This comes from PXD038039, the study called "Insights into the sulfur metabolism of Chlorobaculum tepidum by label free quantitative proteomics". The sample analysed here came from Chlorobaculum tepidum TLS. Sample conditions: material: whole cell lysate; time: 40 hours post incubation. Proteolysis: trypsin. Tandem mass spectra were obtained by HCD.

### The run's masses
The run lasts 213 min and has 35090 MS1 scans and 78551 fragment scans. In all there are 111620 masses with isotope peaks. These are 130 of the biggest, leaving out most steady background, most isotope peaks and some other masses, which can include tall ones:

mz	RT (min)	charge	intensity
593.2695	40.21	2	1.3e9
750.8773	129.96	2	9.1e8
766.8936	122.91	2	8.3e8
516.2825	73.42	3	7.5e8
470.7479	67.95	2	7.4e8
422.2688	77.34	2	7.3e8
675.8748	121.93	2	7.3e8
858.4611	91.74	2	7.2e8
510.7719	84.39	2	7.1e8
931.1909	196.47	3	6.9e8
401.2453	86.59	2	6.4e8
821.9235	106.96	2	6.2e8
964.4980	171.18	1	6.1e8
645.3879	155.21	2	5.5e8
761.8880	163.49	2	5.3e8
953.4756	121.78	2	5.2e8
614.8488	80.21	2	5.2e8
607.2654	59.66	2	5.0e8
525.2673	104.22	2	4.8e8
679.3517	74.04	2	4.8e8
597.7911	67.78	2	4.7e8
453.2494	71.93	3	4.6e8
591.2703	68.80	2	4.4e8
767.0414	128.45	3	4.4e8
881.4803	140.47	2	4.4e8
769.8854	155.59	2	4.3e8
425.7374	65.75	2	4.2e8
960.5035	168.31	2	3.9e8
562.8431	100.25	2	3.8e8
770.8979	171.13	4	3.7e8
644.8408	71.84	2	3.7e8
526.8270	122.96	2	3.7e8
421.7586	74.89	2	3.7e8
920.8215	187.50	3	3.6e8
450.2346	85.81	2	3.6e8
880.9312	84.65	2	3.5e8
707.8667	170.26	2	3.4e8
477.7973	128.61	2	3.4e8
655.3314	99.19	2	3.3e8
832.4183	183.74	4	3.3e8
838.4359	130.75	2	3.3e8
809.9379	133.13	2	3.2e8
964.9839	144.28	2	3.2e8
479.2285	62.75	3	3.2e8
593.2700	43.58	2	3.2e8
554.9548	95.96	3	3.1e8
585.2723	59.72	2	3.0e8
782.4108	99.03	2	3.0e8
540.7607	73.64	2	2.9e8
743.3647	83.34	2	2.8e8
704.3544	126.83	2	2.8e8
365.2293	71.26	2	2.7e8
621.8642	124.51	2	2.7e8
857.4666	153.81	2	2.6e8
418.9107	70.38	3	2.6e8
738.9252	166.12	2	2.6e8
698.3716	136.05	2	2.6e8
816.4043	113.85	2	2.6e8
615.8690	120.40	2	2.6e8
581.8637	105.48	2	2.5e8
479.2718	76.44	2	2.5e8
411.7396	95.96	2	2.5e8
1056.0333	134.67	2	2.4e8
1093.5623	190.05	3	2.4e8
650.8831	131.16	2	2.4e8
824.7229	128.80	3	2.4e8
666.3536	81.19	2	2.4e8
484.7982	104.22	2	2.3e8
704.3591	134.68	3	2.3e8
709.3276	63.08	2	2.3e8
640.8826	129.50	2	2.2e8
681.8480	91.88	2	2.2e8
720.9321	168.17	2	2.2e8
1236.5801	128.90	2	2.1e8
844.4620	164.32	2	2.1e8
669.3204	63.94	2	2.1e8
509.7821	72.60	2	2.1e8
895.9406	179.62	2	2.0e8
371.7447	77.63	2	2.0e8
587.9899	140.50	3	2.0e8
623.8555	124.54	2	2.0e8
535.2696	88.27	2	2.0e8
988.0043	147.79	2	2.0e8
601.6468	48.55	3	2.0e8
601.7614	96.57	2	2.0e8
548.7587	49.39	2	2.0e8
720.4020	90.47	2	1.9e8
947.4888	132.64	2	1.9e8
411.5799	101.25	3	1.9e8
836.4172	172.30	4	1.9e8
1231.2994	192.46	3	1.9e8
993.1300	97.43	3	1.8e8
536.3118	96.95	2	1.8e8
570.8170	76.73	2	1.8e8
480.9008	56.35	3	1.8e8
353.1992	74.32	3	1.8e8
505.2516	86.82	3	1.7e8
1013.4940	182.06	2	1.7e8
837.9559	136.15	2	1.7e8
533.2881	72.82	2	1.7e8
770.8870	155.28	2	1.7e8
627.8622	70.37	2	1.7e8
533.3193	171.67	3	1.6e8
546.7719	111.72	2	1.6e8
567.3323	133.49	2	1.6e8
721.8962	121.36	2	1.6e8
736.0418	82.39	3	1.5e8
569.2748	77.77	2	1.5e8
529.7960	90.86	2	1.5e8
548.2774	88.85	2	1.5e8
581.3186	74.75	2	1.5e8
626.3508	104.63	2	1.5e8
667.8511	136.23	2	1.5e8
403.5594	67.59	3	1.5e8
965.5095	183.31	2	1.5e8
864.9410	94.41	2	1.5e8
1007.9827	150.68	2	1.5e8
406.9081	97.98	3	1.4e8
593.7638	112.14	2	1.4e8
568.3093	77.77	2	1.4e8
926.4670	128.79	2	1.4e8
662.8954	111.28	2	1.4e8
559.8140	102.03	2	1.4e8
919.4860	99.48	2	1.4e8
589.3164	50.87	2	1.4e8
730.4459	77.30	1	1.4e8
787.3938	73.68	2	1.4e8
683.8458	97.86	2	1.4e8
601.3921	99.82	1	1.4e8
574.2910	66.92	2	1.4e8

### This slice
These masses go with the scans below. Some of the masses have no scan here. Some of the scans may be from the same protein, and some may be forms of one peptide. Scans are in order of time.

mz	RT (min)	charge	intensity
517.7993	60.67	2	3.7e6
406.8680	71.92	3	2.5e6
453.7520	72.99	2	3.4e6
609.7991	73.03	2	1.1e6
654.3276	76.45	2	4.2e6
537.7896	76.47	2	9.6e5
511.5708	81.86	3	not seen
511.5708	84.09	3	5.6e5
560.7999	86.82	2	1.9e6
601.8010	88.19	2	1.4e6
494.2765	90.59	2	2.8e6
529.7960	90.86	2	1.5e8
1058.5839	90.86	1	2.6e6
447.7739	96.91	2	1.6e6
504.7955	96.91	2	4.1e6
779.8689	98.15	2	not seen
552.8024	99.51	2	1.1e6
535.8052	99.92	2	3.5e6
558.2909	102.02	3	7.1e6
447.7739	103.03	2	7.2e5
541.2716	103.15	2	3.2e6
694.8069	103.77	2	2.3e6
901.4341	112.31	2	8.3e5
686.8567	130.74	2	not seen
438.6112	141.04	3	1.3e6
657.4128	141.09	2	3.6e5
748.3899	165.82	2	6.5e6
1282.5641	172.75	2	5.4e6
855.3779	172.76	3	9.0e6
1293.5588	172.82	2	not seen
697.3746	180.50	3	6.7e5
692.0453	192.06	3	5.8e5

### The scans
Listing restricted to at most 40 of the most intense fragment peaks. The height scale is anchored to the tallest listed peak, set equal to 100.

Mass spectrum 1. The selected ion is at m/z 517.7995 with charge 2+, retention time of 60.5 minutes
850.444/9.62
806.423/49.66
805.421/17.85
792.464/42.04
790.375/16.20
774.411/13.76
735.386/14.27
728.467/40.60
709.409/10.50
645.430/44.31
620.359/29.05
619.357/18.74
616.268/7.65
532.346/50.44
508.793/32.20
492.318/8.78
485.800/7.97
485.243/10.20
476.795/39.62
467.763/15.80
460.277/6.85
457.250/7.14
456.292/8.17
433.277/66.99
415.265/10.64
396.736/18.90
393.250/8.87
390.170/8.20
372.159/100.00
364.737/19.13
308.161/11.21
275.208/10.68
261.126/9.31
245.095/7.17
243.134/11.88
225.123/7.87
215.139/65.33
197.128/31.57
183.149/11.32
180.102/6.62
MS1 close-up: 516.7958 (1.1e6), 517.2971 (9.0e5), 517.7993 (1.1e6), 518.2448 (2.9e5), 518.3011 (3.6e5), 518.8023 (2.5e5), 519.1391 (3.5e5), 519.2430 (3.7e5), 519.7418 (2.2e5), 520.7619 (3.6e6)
Best match: EIM[+15.9949]LVGTKK (confidence 99%)
Peak labels: a2 (215.139) | b2-H2O (225.123) | b2 (243.134) | int IM[+15.9949] (261.126) | y2 (275.208) | y7-CH4SO^2 (364.737) | b3-H2O (372.159) | b3 (390.170) | y7^2 (396.736) | y4-H2O (415.265) | y4 (433.277) | b4-H2O (485.243) | parent-CH4SO^2 (485.800) | parent-H2O^2 (508.793) | y5 (532.346) | y6 (645.430) | y7-CH4SO (728.467) | y7 (792.464)

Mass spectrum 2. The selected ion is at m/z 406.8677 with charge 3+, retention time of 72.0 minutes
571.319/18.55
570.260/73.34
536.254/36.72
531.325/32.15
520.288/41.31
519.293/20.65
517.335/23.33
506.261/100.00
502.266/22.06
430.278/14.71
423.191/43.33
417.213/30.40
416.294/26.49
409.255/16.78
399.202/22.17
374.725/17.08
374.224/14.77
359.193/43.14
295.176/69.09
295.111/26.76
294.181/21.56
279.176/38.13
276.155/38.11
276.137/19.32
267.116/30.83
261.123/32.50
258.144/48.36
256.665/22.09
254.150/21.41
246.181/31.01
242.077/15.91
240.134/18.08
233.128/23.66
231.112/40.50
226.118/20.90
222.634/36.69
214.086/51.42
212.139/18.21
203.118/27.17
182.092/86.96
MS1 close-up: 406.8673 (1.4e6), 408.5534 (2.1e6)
Best match: M[+15.9949]KPYIFM[+15.9949]EK (confidence 99%)
Peak labels: b2-CH4SO (212.139) | y2-H2O (258.144) | b2 (276.137) | y2 (276.155) | y3-CH4SO (359.193) | y3 (423.191) | y4-CH4SO (506.261) | b4 (536.254) | y4 (570.260)

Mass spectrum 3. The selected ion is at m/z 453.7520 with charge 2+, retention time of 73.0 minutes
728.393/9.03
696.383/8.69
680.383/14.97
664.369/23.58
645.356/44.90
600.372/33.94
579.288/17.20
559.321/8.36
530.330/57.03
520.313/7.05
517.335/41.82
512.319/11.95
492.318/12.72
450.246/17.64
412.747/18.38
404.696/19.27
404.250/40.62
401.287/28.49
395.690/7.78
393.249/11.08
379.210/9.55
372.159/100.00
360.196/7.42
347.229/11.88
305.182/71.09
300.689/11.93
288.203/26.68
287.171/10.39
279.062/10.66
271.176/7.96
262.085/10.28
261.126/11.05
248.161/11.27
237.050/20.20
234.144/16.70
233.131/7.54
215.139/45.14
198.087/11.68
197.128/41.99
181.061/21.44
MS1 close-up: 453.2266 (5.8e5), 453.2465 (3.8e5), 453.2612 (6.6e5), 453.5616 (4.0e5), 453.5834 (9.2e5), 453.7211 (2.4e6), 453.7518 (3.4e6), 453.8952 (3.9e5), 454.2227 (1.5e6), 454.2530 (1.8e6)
Relative to scan 1, this peptide measures about 128.09 Da lighter. Shifted by that mass: that scan's y4 to 305.182 (y3 here), y5 to 404.250 (y4 here), y6 to 517.335 (y5 here), y7 to 664.369 (y6 here).
Best match: EIM[+15.9949]LVGTK (confidence 99%)
Peak labels: a2 (215.139) | y2 (248.161) | y3-H2O (287.171) | y3 (305.182) | int M[+15.9949]LV (360.196) | b3-H2O (372.159) | y4 (404.250) | y5 (517.335) | y6-CH4SO (600.372) | y6 (664.369)

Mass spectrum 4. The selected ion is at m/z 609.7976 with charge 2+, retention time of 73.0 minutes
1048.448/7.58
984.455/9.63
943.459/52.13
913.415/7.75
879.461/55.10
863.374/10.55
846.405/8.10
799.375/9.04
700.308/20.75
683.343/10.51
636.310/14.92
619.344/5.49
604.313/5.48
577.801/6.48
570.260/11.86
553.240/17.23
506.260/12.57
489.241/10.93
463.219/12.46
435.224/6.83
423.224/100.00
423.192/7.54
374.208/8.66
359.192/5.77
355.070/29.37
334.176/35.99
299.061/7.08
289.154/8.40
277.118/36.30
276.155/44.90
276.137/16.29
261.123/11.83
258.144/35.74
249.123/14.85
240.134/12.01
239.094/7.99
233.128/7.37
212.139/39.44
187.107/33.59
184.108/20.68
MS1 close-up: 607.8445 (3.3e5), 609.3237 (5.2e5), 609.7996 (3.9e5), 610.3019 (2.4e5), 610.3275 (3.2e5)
The same neutral mass as scan 2, in a different charge state. The peaks in common include scan 2's b2, y2, y3 and y4.
Best match: M[+15.9949]KPYIFM[+15.9949]EK (confidence 99%)
Peak labels: b2-CH4SO (212.139) | y2-H2O (258.144) | b2 (276.137) | y2 (276.155) | y4-NH3^2 (277.118) | y3-CH4SO (359.192) | int PYI (374.208) | y3 (423.192) | b7-H2O^2 (463.219) | y4-CH4SO (506.260) | y4 (570.260) | parent-CH4SO^2 (577.801) | y5-CH4SO (619.344) | y5 (683.343) | y6 (846.405) | y7-CH4SO (879.461)

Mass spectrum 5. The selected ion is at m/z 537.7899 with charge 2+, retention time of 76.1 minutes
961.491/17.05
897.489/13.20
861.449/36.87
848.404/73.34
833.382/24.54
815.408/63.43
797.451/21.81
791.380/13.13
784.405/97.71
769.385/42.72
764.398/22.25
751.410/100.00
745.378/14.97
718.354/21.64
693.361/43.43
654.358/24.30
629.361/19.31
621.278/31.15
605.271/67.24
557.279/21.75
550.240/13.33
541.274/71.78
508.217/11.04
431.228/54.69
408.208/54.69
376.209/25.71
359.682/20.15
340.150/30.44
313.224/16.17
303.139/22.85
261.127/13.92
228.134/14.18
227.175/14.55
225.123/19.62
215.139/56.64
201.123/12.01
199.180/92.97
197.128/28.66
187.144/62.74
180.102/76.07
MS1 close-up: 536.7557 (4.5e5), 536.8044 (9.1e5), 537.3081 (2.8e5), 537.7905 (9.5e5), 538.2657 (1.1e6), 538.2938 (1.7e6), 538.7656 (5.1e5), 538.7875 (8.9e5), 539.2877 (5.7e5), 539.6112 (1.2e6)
Best match: ILGGIANM[+15.9949]NR (confidence 99%)
Peak labels: a2 (199.180) | b2 (227.175) | int LGG (228.134) | y4 (550.240) | y5-CH4SO (557.279) | y5 (621.278) | b8-NH3 (769.385) | y8-CH4SO (784.405) | y7 (791.380) | y8 (848.404) | y9-CH4SO (897.489) | y9 (961.491)
Another precursor seems to contribute: EIDLPEGM[+15.9949]R (2+), giving y4 (508.217) | y5 (605.271) | y6 (718.354) | y7 (833.382)

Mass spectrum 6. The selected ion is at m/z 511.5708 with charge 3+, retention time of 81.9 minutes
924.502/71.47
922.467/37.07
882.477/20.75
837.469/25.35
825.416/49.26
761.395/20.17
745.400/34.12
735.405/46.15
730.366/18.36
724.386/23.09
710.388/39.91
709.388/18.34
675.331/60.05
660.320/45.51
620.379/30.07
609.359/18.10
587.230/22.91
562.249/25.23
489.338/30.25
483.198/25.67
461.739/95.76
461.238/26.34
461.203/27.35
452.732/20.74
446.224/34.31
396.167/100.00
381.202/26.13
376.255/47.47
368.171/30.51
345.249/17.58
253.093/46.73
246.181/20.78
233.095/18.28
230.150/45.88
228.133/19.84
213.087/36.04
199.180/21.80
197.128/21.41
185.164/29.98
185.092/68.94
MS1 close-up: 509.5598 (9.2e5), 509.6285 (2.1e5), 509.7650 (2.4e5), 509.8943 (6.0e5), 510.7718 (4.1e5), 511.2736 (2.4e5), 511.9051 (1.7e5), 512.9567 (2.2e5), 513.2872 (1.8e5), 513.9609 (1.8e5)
Best match: M[+15.9949]ETDGTFDMITKK (confidence 90%)
Peak labels: b2-CH4SO (213.087) | y3 (376.255) | y4 (489.338) | b6-CH4SO (587.230) | y5 (620.379) | y6 (735.405) | y7 (882.477)

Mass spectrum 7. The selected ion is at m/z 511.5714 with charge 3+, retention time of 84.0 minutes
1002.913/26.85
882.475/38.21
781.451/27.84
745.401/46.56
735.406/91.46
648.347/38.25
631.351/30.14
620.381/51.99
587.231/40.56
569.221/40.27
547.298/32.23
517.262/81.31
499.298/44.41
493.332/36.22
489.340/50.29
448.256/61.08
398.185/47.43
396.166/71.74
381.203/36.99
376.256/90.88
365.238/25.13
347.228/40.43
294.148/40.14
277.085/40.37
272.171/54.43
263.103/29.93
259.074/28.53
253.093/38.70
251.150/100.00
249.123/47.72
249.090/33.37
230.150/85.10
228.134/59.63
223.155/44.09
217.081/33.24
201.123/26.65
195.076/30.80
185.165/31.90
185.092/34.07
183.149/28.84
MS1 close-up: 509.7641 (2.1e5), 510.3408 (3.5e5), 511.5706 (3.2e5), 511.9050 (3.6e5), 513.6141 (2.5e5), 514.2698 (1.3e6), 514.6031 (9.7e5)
The same precursor as scan 6, but 2 min later. Recurring here: scan 6's y3, y4, y5, y6 and y7.
Best match: M[+15.9949]ETDGTFDMITKK (confidence 99%)
Peak labels: a2 (249.090) | b2-H2O (259.074) | b2 (277.085) | y3 (376.256) | y4 (489.340) | b6-CH4SO (587.231) | y5 (620.381) | y6 (735.406) | y7 (882.475)

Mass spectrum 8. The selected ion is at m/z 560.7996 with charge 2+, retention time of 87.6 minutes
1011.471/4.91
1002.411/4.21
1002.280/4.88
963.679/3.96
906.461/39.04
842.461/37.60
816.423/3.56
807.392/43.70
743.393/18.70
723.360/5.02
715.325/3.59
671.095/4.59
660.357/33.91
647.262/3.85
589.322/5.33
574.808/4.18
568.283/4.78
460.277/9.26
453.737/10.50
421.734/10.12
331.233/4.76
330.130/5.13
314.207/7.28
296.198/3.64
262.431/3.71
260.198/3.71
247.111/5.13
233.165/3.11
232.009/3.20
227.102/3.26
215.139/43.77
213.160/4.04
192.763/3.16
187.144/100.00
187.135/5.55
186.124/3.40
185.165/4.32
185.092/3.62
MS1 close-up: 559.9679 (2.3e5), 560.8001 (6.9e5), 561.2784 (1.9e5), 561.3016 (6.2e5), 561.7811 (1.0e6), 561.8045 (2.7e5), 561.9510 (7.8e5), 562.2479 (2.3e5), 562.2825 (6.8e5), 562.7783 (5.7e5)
Best match: TLVM[+15.9949]AEEALK (confidence 99%)
Peak labels: int LV-CO (185.165) | a2 (187.144) | int LV (213.160) | b2 (215.139) | int VM[+15.9949] (247.111) | y2 (260.198) | b3-H2O (296.198) | b3 (314.207) | int AEE (330.130) | y3 (331.233) | y8-CH4SO^2 (421.734) | y8^2 (453.737) | y4 (460.277) | y5 (589.322) | y6 (660.357) | y7-CH4SO (743.393) | y7 (807.392) | y8-CH4SO (842.461) | y8 (906.461)

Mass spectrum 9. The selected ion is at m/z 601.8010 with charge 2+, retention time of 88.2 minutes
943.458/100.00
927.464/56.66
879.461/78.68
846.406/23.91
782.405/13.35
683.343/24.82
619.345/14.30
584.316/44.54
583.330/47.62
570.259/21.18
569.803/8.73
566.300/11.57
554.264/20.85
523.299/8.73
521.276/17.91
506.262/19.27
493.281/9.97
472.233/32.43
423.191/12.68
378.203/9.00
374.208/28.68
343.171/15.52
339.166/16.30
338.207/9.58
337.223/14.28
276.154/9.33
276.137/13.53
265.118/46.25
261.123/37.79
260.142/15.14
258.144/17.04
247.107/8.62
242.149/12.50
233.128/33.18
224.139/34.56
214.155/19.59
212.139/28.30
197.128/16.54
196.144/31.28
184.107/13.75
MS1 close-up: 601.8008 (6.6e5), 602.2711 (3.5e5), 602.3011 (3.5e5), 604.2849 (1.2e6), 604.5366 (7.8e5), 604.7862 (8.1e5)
Compared with scan 4, the neutral mass is about 15.99 Da lighter. The peaks in common include that scan's y2, y3, y4, y5 and y6. Shifted by that mass: scan 4's b2 to 260.142.
Best match: MKPYIFM[+15.9949]EK (confidence 99%)
Peak labels: y2-H2O (258.144) | b2 (260.142) | y2 (276.154) | int PYI (374.208) | y3 (423.191) | y7^2 (472.233) | y4-CH4SO (506.262) | int PYIF (521.276) | parent-CH4SO^2 (569.803) | y4 (570.259) | y5-CH4SO (619.345) | y5 (683.343) | y6-CH4SO (782.405) | y6 (846.406) | y7-CH4SO (879.461) | y7 (943.458)

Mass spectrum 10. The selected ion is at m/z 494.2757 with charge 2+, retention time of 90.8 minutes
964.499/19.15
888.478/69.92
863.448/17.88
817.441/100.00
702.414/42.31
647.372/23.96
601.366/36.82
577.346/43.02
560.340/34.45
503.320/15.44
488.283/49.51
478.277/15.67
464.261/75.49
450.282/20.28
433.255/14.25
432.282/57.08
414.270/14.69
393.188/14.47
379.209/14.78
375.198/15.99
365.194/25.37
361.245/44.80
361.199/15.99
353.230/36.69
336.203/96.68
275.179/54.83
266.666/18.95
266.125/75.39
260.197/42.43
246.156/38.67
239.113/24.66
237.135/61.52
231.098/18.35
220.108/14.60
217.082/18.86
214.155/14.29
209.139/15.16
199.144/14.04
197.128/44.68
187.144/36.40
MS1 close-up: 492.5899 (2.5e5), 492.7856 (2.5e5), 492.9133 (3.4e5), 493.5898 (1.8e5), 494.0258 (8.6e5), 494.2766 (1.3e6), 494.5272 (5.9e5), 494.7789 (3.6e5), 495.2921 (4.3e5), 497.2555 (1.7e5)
Best match: VADTILEAR (confidence 99%)
Peak labels: y2 (246.156) | y3 (375.198) | y4 (488.283) | y5 (601.366) | y6 (702.414) | y7 (817.441) | y8 (888.478)

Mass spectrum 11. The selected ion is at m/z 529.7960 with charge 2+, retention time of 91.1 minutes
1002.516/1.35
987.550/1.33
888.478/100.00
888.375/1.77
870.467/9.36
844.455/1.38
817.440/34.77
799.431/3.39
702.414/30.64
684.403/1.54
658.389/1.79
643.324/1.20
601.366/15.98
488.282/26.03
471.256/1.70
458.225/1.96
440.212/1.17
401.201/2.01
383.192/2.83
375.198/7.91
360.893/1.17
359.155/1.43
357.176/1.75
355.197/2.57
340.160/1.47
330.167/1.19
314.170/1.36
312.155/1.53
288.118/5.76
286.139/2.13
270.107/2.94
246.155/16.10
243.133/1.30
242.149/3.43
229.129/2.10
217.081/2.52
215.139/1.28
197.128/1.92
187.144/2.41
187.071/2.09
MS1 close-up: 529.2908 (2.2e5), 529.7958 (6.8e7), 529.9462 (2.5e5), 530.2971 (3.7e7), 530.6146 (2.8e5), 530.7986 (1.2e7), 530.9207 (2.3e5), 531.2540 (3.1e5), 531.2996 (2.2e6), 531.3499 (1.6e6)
Compared with scan 10, this peptide measures about 71.04 Da heavier. The peaks in common include that scan's y2, y3, y4, y5, y6, y7 and y8.
Best match: AVADTILEAR (confidence 99%)
Peak labels: int AD (187.071) | int TI-CO (187.144) | int TI-H2O (197.128) | int TI (215.139) | int DT (217.081) | y2-NH3 (229.129) | b3 (242.149) | int LE (243.133) | y2 (246.155) | int ADT-H2O (270.107) | int VAD (286.139) | int ADT (288.118) | int DTI-H2O (312.155) | int LEA (314.170) | int DTI (330.167) | b4 (357.176) | y3 (375.198) | int ADTI (401.201) | b5-H2O (440.212) | b5 (458.225) | y4-NH3 (471.256) | y4 (488.282) | y5 (601.366) | y6 (702.414) | y7-H2O (799.431) | y7 (817.440) | y8-H2O (870.467) | y8 (888.478) | y9 (987.550)

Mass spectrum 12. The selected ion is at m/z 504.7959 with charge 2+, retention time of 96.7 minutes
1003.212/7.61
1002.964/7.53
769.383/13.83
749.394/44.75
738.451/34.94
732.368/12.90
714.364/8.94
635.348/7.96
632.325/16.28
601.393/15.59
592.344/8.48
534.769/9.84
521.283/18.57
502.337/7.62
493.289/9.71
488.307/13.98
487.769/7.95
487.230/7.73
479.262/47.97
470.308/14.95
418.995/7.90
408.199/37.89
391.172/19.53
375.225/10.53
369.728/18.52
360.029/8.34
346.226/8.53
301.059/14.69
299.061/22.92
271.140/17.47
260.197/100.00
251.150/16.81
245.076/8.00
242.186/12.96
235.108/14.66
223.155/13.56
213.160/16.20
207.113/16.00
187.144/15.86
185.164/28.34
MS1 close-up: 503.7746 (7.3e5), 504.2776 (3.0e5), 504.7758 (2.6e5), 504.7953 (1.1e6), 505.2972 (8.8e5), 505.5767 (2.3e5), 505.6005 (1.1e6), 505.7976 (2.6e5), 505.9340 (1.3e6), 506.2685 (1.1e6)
Best match: NGVHIIDLK (confidence 99%)
Peak labels: int HI-CO (223.155) | y2-H2O (242.186) | int HI (251.150) | y2 (260.197) | b3 (271.140) | y6^2 (369.728) | y3 (375.225) | b4-NH3 (391.172) | b4 (408.199) | int HIID (479.262) | y4 (488.307) | a5 (493.289) | b5 (521.283) | y5 (601.393) | b7-NH3 (732.368) | y6 (738.451) | b7 (749.394)

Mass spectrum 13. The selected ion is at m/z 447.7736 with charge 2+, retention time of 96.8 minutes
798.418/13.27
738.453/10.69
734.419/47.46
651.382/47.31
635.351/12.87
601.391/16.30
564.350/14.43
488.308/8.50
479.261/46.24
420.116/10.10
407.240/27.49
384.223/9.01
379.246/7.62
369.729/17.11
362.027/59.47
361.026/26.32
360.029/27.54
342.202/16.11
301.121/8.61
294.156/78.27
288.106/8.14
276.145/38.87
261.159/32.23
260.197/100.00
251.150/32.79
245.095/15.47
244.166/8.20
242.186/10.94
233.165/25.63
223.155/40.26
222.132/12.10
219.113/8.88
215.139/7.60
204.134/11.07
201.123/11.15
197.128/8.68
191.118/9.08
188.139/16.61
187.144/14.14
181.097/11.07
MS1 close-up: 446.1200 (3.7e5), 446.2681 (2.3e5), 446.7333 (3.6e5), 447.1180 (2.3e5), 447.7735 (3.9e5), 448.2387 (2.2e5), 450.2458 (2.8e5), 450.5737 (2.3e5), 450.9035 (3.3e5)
Compared with scan 12, the neutral mass is about 114.04 Da lighter. The two peak together, so the shorter may have broken off the longer in the ion source. Recurring here: scan 12's y2, y4, y5, y6 and y6^2. Shifted by that mass: that scan's b4 to 294.156 (b3 here), b5 to 407.240 (b4 here), b7 to 635.351 (b6 here).
Best match: GVHIIDLK (confidence 95%)
Peak labels: y2-H2O (242.186) | y2 (260.197) | b3-H2O (276.145) | b3 (294.156) | int IID (342.202) | y6^2 (369.729) | a4 (379.246) | b4 (407.240) | int HIID (479.261) | y4 (488.308) | y5 (601.391) | b6 (635.351) | y6 (738.453)

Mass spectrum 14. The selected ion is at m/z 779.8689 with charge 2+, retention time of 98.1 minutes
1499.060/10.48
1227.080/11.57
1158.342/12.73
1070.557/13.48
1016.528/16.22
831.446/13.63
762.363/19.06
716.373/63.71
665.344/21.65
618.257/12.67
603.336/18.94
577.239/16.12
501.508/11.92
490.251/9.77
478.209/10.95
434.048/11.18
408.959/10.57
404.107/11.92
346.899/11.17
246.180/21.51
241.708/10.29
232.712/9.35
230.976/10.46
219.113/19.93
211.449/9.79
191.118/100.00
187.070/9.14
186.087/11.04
Best match: unidentified

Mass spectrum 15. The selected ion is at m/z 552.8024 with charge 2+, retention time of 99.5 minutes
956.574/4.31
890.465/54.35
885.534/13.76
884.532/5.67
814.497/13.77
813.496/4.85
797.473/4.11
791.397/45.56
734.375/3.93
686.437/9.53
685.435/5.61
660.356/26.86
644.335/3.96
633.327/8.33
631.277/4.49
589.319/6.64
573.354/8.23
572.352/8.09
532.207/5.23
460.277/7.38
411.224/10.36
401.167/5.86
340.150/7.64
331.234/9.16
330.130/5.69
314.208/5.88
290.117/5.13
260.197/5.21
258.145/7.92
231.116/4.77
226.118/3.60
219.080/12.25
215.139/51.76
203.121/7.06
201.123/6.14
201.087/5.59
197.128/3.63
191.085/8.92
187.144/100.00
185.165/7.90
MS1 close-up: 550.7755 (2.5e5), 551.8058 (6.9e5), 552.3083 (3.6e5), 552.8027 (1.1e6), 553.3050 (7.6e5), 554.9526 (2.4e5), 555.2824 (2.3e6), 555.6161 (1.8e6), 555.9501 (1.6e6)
Compared with scan 8, the neutral mass is about 15.99 Da lighter. The peaks in common include scan 8's b2, b3, y2, y3, y4, y5 and y6. Moved by the same mass: that scan's y7 to 791.397, y8 to 890.465.
Best match: TLVMAEEALK (confidence 99%)
Peak labels: a2 (187.144) | b2-H2O (197.128) | int AE (201.087) | int VM-CO (203.121) | b2 (215.139) | int VM (231.116) | y2 (260.197) | b3 (314.208) | int AEE (330.130) | y3 (331.234) | int AEEA (401.167) | y4 (460.277) | y5 (589.319) | y6 (660.356) | y7 (791.397) | y8 (890.465)
Another precursor seems to contribute: M[+15.9949]AAQIANVLR (2+), giving b2 (219.080) | b3 (290.117) | y5 (572.352) | y6 (685.435) | y7 (813.496) | y8 (884.532)

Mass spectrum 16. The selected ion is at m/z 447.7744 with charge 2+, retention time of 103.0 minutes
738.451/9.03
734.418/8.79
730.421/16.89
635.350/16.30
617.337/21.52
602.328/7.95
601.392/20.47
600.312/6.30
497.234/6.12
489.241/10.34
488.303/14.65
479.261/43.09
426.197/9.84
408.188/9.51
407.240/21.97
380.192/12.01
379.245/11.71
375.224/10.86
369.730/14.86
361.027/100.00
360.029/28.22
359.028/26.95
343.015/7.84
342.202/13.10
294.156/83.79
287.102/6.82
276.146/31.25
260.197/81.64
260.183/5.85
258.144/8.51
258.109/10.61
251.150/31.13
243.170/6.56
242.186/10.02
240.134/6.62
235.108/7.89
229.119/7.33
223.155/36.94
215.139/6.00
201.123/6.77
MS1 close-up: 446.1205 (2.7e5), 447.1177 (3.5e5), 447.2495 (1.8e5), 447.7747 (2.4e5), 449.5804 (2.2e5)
Same precursor as scan 13, but 6 min later. Recurring here: scan 13's b3, b4, b6, y2, y4, y5, y6 and y6^2.
Best match: GVHIIDLK (confidence 99%)
Peak labels: int ID-CO (201.123) | int HI-CO (223.155) | int ID (229.119) | y2-H2O (242.186) | y2-NH3 (243.170) | int HI (251.150) | y2 (260.197) | b3-H2O (276.146) | b3 (294.156) | int IID (342.202) | y6^2 (369.730) | y3 (375.224) | a4 (379.245) | b4 (407.240) | int HIID (479.261) | y4 (488.303) | y5 (601.392) | b6-H2O (617.337) | b6 (635.350) | b7-H2O (730.421) | y6 (738.451)

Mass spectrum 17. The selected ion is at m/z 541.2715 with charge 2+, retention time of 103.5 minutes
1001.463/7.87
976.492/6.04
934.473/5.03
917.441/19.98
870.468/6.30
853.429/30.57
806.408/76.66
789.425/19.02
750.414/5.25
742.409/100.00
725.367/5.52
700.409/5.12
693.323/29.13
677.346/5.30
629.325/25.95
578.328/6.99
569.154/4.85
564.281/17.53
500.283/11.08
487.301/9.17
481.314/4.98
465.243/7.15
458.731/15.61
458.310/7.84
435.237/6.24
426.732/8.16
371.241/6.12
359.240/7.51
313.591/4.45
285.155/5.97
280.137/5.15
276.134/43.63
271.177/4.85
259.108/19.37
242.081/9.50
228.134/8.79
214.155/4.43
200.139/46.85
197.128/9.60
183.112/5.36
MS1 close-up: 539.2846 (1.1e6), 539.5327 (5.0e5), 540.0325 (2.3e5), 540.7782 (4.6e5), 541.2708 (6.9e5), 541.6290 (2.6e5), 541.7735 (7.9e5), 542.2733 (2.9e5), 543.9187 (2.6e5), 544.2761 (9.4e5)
Best match: FQLEEM[+15.9949]LR (confidence 99%)
Peak labels: b2-NH3 (259.108) | y2-NH3 (271.177) | b2 (276.134) | y3-CH4SO (371.241) | y3 (435.237) | y7-H2O^2 (458.731) | y4-CH4SO (500.283) | y4 (564.281) | y5-CH4SO (629.325) | y5 (693.323) | y6-CH4SO (742.409) | y6 (806.408) | y7-CH4SO (870.468) | y7-NH3 (917.441) | y7 (934.473)
Another precursor seems to contribute: NLGAM[+15.9949]LGNFK (2+), giving b2 (228.134) | b3 (285.155) | y4 (465.243) | y5 (578.328) | y6 (725.367)

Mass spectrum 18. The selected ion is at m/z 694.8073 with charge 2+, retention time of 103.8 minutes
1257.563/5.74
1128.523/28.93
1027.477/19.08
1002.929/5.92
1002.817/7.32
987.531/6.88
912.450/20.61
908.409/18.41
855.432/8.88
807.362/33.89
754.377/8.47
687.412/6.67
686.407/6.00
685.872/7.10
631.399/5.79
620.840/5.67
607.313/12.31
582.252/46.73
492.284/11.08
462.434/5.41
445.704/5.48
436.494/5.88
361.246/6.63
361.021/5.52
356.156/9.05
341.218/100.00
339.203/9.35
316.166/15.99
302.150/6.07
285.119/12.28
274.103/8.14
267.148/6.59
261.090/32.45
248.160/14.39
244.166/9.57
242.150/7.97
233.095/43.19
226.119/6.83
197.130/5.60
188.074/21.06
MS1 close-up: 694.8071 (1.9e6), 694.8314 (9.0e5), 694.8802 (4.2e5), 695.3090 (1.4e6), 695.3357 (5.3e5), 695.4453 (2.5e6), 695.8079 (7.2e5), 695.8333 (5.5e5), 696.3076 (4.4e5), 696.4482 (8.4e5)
Best match: METDGTFDMITK (confidence 99%)
Peak labels: a2 (233.095) | y2 (248.160) | b2 (261.090) | int TDG (274.103) | y3 (361.246) | y4 (492.284) | y5 (607.313) | y6 (754.377) | y7 (855.432) | y8 (912.450) | y9 (1027.477) | y10 (1128.523) | y11 (1257.563)

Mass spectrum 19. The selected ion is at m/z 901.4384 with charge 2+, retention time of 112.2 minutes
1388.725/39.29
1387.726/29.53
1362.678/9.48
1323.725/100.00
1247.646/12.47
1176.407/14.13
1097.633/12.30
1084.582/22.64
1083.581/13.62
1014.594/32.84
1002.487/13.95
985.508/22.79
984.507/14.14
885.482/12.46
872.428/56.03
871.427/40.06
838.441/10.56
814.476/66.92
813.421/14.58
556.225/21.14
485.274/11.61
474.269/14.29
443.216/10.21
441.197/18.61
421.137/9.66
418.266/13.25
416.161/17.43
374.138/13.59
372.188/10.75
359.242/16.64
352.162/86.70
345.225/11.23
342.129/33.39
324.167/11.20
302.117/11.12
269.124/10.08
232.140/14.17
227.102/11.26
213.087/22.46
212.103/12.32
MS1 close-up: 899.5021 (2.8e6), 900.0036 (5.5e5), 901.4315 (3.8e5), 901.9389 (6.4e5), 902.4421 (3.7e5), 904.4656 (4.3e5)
Best match: PDEVDYVIPANDDAIR (confidence 90%)
Peak labels: b2 (213.087) | b3 (342.129) | y3 (359.242) | b4 (441.197) | y4 (474.269) | b5 (556.225) | y8 (871.427) | y9 (984.507) | y10 (1083.581)

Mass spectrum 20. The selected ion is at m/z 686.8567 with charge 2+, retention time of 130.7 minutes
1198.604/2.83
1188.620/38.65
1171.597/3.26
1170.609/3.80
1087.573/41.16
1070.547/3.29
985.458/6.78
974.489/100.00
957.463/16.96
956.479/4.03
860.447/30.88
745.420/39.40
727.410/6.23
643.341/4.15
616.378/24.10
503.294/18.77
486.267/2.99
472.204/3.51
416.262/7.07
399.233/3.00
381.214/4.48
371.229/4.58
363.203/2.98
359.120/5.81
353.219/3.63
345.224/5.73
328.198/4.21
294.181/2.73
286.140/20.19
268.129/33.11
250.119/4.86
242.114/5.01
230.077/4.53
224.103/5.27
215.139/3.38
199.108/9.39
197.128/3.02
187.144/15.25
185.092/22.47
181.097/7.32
Best match: [-17.0265]-QSIRRM[+15.9949]NAIER (confidence 60%); or anything else (confidence 40%)
Peak labels: y3-H2O (399.233) | b8 (956.479) | a10 (1170.609) | b10 (1198.604)

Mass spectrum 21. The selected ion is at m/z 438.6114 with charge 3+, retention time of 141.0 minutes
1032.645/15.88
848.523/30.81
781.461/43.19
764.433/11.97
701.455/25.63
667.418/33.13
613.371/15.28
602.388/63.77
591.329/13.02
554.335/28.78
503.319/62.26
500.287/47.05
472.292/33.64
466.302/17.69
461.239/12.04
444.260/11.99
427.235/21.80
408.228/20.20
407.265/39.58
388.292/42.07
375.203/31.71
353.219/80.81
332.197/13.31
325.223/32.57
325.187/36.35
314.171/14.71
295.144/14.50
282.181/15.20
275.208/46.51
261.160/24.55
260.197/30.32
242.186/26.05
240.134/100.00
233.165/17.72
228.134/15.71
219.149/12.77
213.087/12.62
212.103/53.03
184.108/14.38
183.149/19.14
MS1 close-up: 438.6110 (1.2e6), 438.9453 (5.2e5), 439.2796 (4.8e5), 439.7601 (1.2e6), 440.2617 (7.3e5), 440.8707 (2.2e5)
Best match: LPAALFVVDIKK (confidence 99%)
Peak labels: a2 (183.149) | int PAA (240.134) | y2 (275.208) | b3 (282.181) | int VVD (314.171) | a4 (325.223) | int ALF (332.197) | b4 (353.219) | y3 (388.292) | int FVVD (461.239) | b5 (466.302) | int PAALF (500.287) | y4 (503.319) | y5 (602.388) | b6 (613.371) | y6 (701.455) | y7 (848.523) | y9 (1032.645)

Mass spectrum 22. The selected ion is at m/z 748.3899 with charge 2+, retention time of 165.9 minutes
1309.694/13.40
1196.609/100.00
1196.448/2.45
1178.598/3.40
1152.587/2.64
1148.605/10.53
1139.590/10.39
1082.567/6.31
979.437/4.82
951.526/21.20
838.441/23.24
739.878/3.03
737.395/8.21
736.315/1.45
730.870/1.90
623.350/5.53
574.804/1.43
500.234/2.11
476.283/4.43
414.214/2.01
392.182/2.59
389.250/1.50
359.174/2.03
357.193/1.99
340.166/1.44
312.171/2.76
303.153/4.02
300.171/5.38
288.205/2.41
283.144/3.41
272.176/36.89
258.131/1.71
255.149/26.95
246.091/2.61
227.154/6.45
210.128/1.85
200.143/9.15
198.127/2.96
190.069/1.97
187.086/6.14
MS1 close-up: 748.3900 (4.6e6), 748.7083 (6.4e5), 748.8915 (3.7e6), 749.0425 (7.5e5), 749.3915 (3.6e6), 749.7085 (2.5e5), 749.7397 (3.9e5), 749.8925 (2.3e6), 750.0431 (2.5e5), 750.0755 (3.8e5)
Best match: WLGGMLTNFSTIR (confidence 99%)
Peak labels: int GGM (246.091) | a2 (272.176) | y2 (288.205) | b2 (300.171) | b3 (357.193) | int LGGM (359.174) | y3 (389.250) | b4 (414.214) | y4 (476.283) | y5 (623.350) | y6 (737.395) | parent-NH3^2 (739.878) | y7 (838.441) | y8 (951.526) | y9 (1082.567) | y10 (1139.590) | y11-H2O (1178.598) | y11 (1196.609) | y12 (1309.694)

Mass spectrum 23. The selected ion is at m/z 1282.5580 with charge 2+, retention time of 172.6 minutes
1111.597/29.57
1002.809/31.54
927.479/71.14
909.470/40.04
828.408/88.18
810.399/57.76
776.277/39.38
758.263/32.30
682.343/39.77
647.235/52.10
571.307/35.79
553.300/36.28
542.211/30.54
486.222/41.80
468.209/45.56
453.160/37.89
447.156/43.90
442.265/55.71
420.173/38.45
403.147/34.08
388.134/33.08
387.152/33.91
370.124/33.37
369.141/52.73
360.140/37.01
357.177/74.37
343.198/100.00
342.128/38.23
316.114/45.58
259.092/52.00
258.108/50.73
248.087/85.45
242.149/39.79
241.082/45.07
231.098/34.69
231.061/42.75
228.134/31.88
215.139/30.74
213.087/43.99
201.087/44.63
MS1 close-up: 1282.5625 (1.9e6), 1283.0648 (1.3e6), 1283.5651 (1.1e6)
Best match: TLQVEQEVLAEMDEAAEEETAND (confidence 90%)
Peak labels: int AE (201.087) | int ET-H2O (213.087) | b2 (215.139) | int QV (228.134) | y2-NH3 (231.061) | int ET (231.098) | int EE-H2O (241.082) | int LQ (242.149) | y2 (248.087) | int EQ (258.108) | int EE (259.092) | int DEA (316.114) | int EET-H2O (342.128) | b3 (343.198) | int QVE (357.177) | int EET (360.140) | int EQE-H2O (369.141) | int EEE-H2O (370.124) | int EQE (387.152) | int EEE (388.134) | y4-NH3 (403.147) | y4 (420.173) | b4 (442.265) | int AEMD (447.156) | int VEQE (486.222) | b5-H2O (553.300) | b5 (571.307) | b6-NH3 (682.343) | b7-H2O (810.399) | b7 (828.408) | b8-H2O (909.470) | b8 (927.479) | b10 (1111.597)

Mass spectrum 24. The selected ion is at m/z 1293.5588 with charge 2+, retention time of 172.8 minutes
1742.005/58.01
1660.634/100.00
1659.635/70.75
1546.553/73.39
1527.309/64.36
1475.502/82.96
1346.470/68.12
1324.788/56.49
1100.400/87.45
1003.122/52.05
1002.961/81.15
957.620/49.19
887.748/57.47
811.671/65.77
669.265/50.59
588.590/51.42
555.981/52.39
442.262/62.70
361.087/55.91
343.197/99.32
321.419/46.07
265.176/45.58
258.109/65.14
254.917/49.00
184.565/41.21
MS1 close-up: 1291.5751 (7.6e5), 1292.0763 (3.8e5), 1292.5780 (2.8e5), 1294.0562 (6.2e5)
Best match: TLQVEQEVLAEMDEAAEEETAND with a sodium ion in place of a proton (+21.982 Da) (unlocalised) (confidence 40%); or anything else (confidence 60%)
Peak labels: b3 (343.197) | b4 (442.262) | y10 (1100.400) | y12 (1346.470) | y13 (1475.502) | y14 (1546.553) | y15 (1659.635) | y15 13C (1660.634)

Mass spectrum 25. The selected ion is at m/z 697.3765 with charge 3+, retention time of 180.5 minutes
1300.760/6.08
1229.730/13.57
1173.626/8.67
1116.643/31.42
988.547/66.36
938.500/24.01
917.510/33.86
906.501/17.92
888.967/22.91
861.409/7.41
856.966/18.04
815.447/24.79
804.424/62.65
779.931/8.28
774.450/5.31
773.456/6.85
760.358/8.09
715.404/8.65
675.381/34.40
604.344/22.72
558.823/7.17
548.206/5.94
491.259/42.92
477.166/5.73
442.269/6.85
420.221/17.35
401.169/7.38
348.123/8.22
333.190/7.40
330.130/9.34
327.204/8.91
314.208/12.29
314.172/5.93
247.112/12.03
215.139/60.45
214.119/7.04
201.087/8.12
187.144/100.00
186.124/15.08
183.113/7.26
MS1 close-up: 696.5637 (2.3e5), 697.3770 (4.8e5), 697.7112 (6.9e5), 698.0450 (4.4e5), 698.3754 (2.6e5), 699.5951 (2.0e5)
Relative to scan 8, this peptide measures about 969.52 Da heavier. Shared peaks include scan 8's b2 and b3. Shifted by that mass, divided by the ion's charge: scan 8's y2 to 1229.730 (y12 here), y3 to 1300.760 (y13 here), y8^2 to 938.500 (y18^2 here).
Best match: TLVM[+15.9949]AEEALKAIEAIASTGR (confidence 99%)
Peak labels: a2 (187.144) | int AE (201.087) | b2 (215.139) | int VM[+15.9949] (247.112) | int EAL (314.172) | b3 (314.208) | int AEE (330.130) | y3 (333.190) | int M[+15.9949]AE (348.123) | int AEEA (401.169) | y4 (420.221) | int EALK (442.269) | int M[+15.9949]AEE (477.166) | y5 (491.259) | y11^2 (558.823) | y6 (604.344) | y7 (675.381) | y14^2 (715.404) | y15^2 (779.931) | y8 (804.424) | y16^2 (815.447) | y17-CH4SO^2 (856.966) | b8 (861.409) | y17^2 (888.967) | y18-CH4SO^2 (906.501) | y9 (917.510) | y18^2 (938.500) | y10 (988.547) | y11 (1116.643) | b11 (1173.626) | y12 (1229.730) | y13 (1300.760)

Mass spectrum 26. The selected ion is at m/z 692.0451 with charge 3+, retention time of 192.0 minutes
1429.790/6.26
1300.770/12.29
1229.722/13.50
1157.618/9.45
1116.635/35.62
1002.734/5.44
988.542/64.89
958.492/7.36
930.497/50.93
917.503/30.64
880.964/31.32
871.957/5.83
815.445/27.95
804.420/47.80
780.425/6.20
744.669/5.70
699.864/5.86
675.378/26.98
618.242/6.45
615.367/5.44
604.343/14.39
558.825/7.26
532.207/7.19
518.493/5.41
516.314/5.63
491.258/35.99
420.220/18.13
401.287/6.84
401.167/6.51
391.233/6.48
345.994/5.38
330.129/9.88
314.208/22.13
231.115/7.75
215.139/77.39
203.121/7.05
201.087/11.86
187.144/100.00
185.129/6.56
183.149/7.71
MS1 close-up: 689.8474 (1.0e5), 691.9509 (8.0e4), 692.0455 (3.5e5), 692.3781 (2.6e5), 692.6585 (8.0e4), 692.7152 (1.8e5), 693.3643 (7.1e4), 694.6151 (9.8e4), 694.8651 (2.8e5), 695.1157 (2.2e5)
Relative to scan 25, the neutral mass is about 15.99 Da lighter. Recurring here: that scan's y8, y9, y10, y11, y11^2, y12, y13 and y16^2. Moved by the same mass, divided by the ion's charge: scan 25's b11 to 1157.618, y17^2 to 880.964, y18^2 to 930.497.
Best match: TLVMAEEALKAIEAIASTGR (confidence 99%)
Peak labels: int AL (185.129) | a2 (187.144) | int AE (201.087) | int VM-CO (203.121) | b2 (215.139) | int VM (231.115) | b3 (314.208) | int AEE (330.129) | int AEEA (401.167) | y4 (420.220) | y5 (491.258) | y11^2 (558.825) | y6 (604.343) | y12^2 (615.367) | y7 (675.378) | y8 (804.420) | y16^2 (815.445) | y17-H2O^2 (871.957) | y17^2 (880.964) | y9 (917.503) | y18^2 (930.497) | b9 (958.492) | y10 (988.542) | y11 (1116.635) | b11 (1157.618) | y12 (1229.722) | y13 (1300.770) | y14 (1429.790)

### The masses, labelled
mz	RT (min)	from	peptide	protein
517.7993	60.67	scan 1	EIM[+15.9949]LVGTKK	rpsB
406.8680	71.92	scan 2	M[+15.9949]KPYIFM[+15.9949]EK	rpsB
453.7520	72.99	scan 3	EIM[+15.9949]LVGTK	rpsB
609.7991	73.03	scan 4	M[+15.9949]KPYIFM[+15.9949]EK	rpsB
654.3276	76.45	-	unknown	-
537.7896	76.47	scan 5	ILGGIANM[+15.9949]NR	rpsB
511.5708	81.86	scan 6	M[+15.9949]ETDGTFDMITKK	rpsB
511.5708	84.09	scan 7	M[+15.9949]ETDGTFDMITKK	rpsB
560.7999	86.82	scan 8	TLVM[+15.9949]AEEALK	rpsB
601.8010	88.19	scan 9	MKPYIFM[+15.9949]EK	rpsB
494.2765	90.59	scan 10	VADTILEAR	rpsB
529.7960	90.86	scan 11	AVADTILEAR	rpsB
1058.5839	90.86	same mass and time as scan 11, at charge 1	AVADTILEAR	rpsB
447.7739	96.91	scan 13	GVHIIDLK	rpsB
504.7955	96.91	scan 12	NGVHIIDLK	rpsB
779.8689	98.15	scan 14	unknown	-
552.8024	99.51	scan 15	TLVMAEEALK	rpsB
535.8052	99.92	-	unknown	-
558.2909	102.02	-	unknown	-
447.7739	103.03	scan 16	GVHIIDLK	rpsB
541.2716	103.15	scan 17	FQLEEM[+15.9949]LR	rpsB
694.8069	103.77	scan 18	METDGTFDMITK	rpsB
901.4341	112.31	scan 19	PDEVDYVIPANDDAIR	rpsB
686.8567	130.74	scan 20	[-17.0265]-QSIRRM[+15.9949]NAIER (uncertain)	rpsB, if the peptide is right
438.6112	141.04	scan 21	LPAALFVVDIKK	rpsB
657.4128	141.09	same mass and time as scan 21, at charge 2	LPAALFVVDIKK	rpsB
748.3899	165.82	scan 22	WLGGMLTNFSTIR	rpsB
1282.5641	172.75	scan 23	TLQVEQEVLAEMDEAAEEETAND	rpsB
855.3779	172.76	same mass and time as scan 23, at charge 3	TLQVEQEVLAEMDEAAEEETAND	rpsB
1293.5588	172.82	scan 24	TLQVEQEVLAEMDEAAEEETAND + a sodium ion in place of a proton (+21.982 Da) (site open) (only a guess)	rpsB, if the peptide is right
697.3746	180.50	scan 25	TLVM[+15.9949]AEEALKAIEAIASTGR	rpsB
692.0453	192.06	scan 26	TLVMAEEALKAIEAIASTGR	rpsB

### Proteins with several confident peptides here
- Scans 1, 2, 3, 4, 5, 6, 7, 8, 9, 10, 11, 12, 13, 15, 16, 17, 18, 19, 21, 22, 23, 25 and 26: 17 peptides of Small ribosomal subunit protein uS2 (rpsB, Q8KBK6). These scans cover residues 5-12, 28-45, 47-75, 97-109, 121-133, 148-169, 194-209 and 217-249 of its 249 residues. Scans 20 and 24 may belong here too.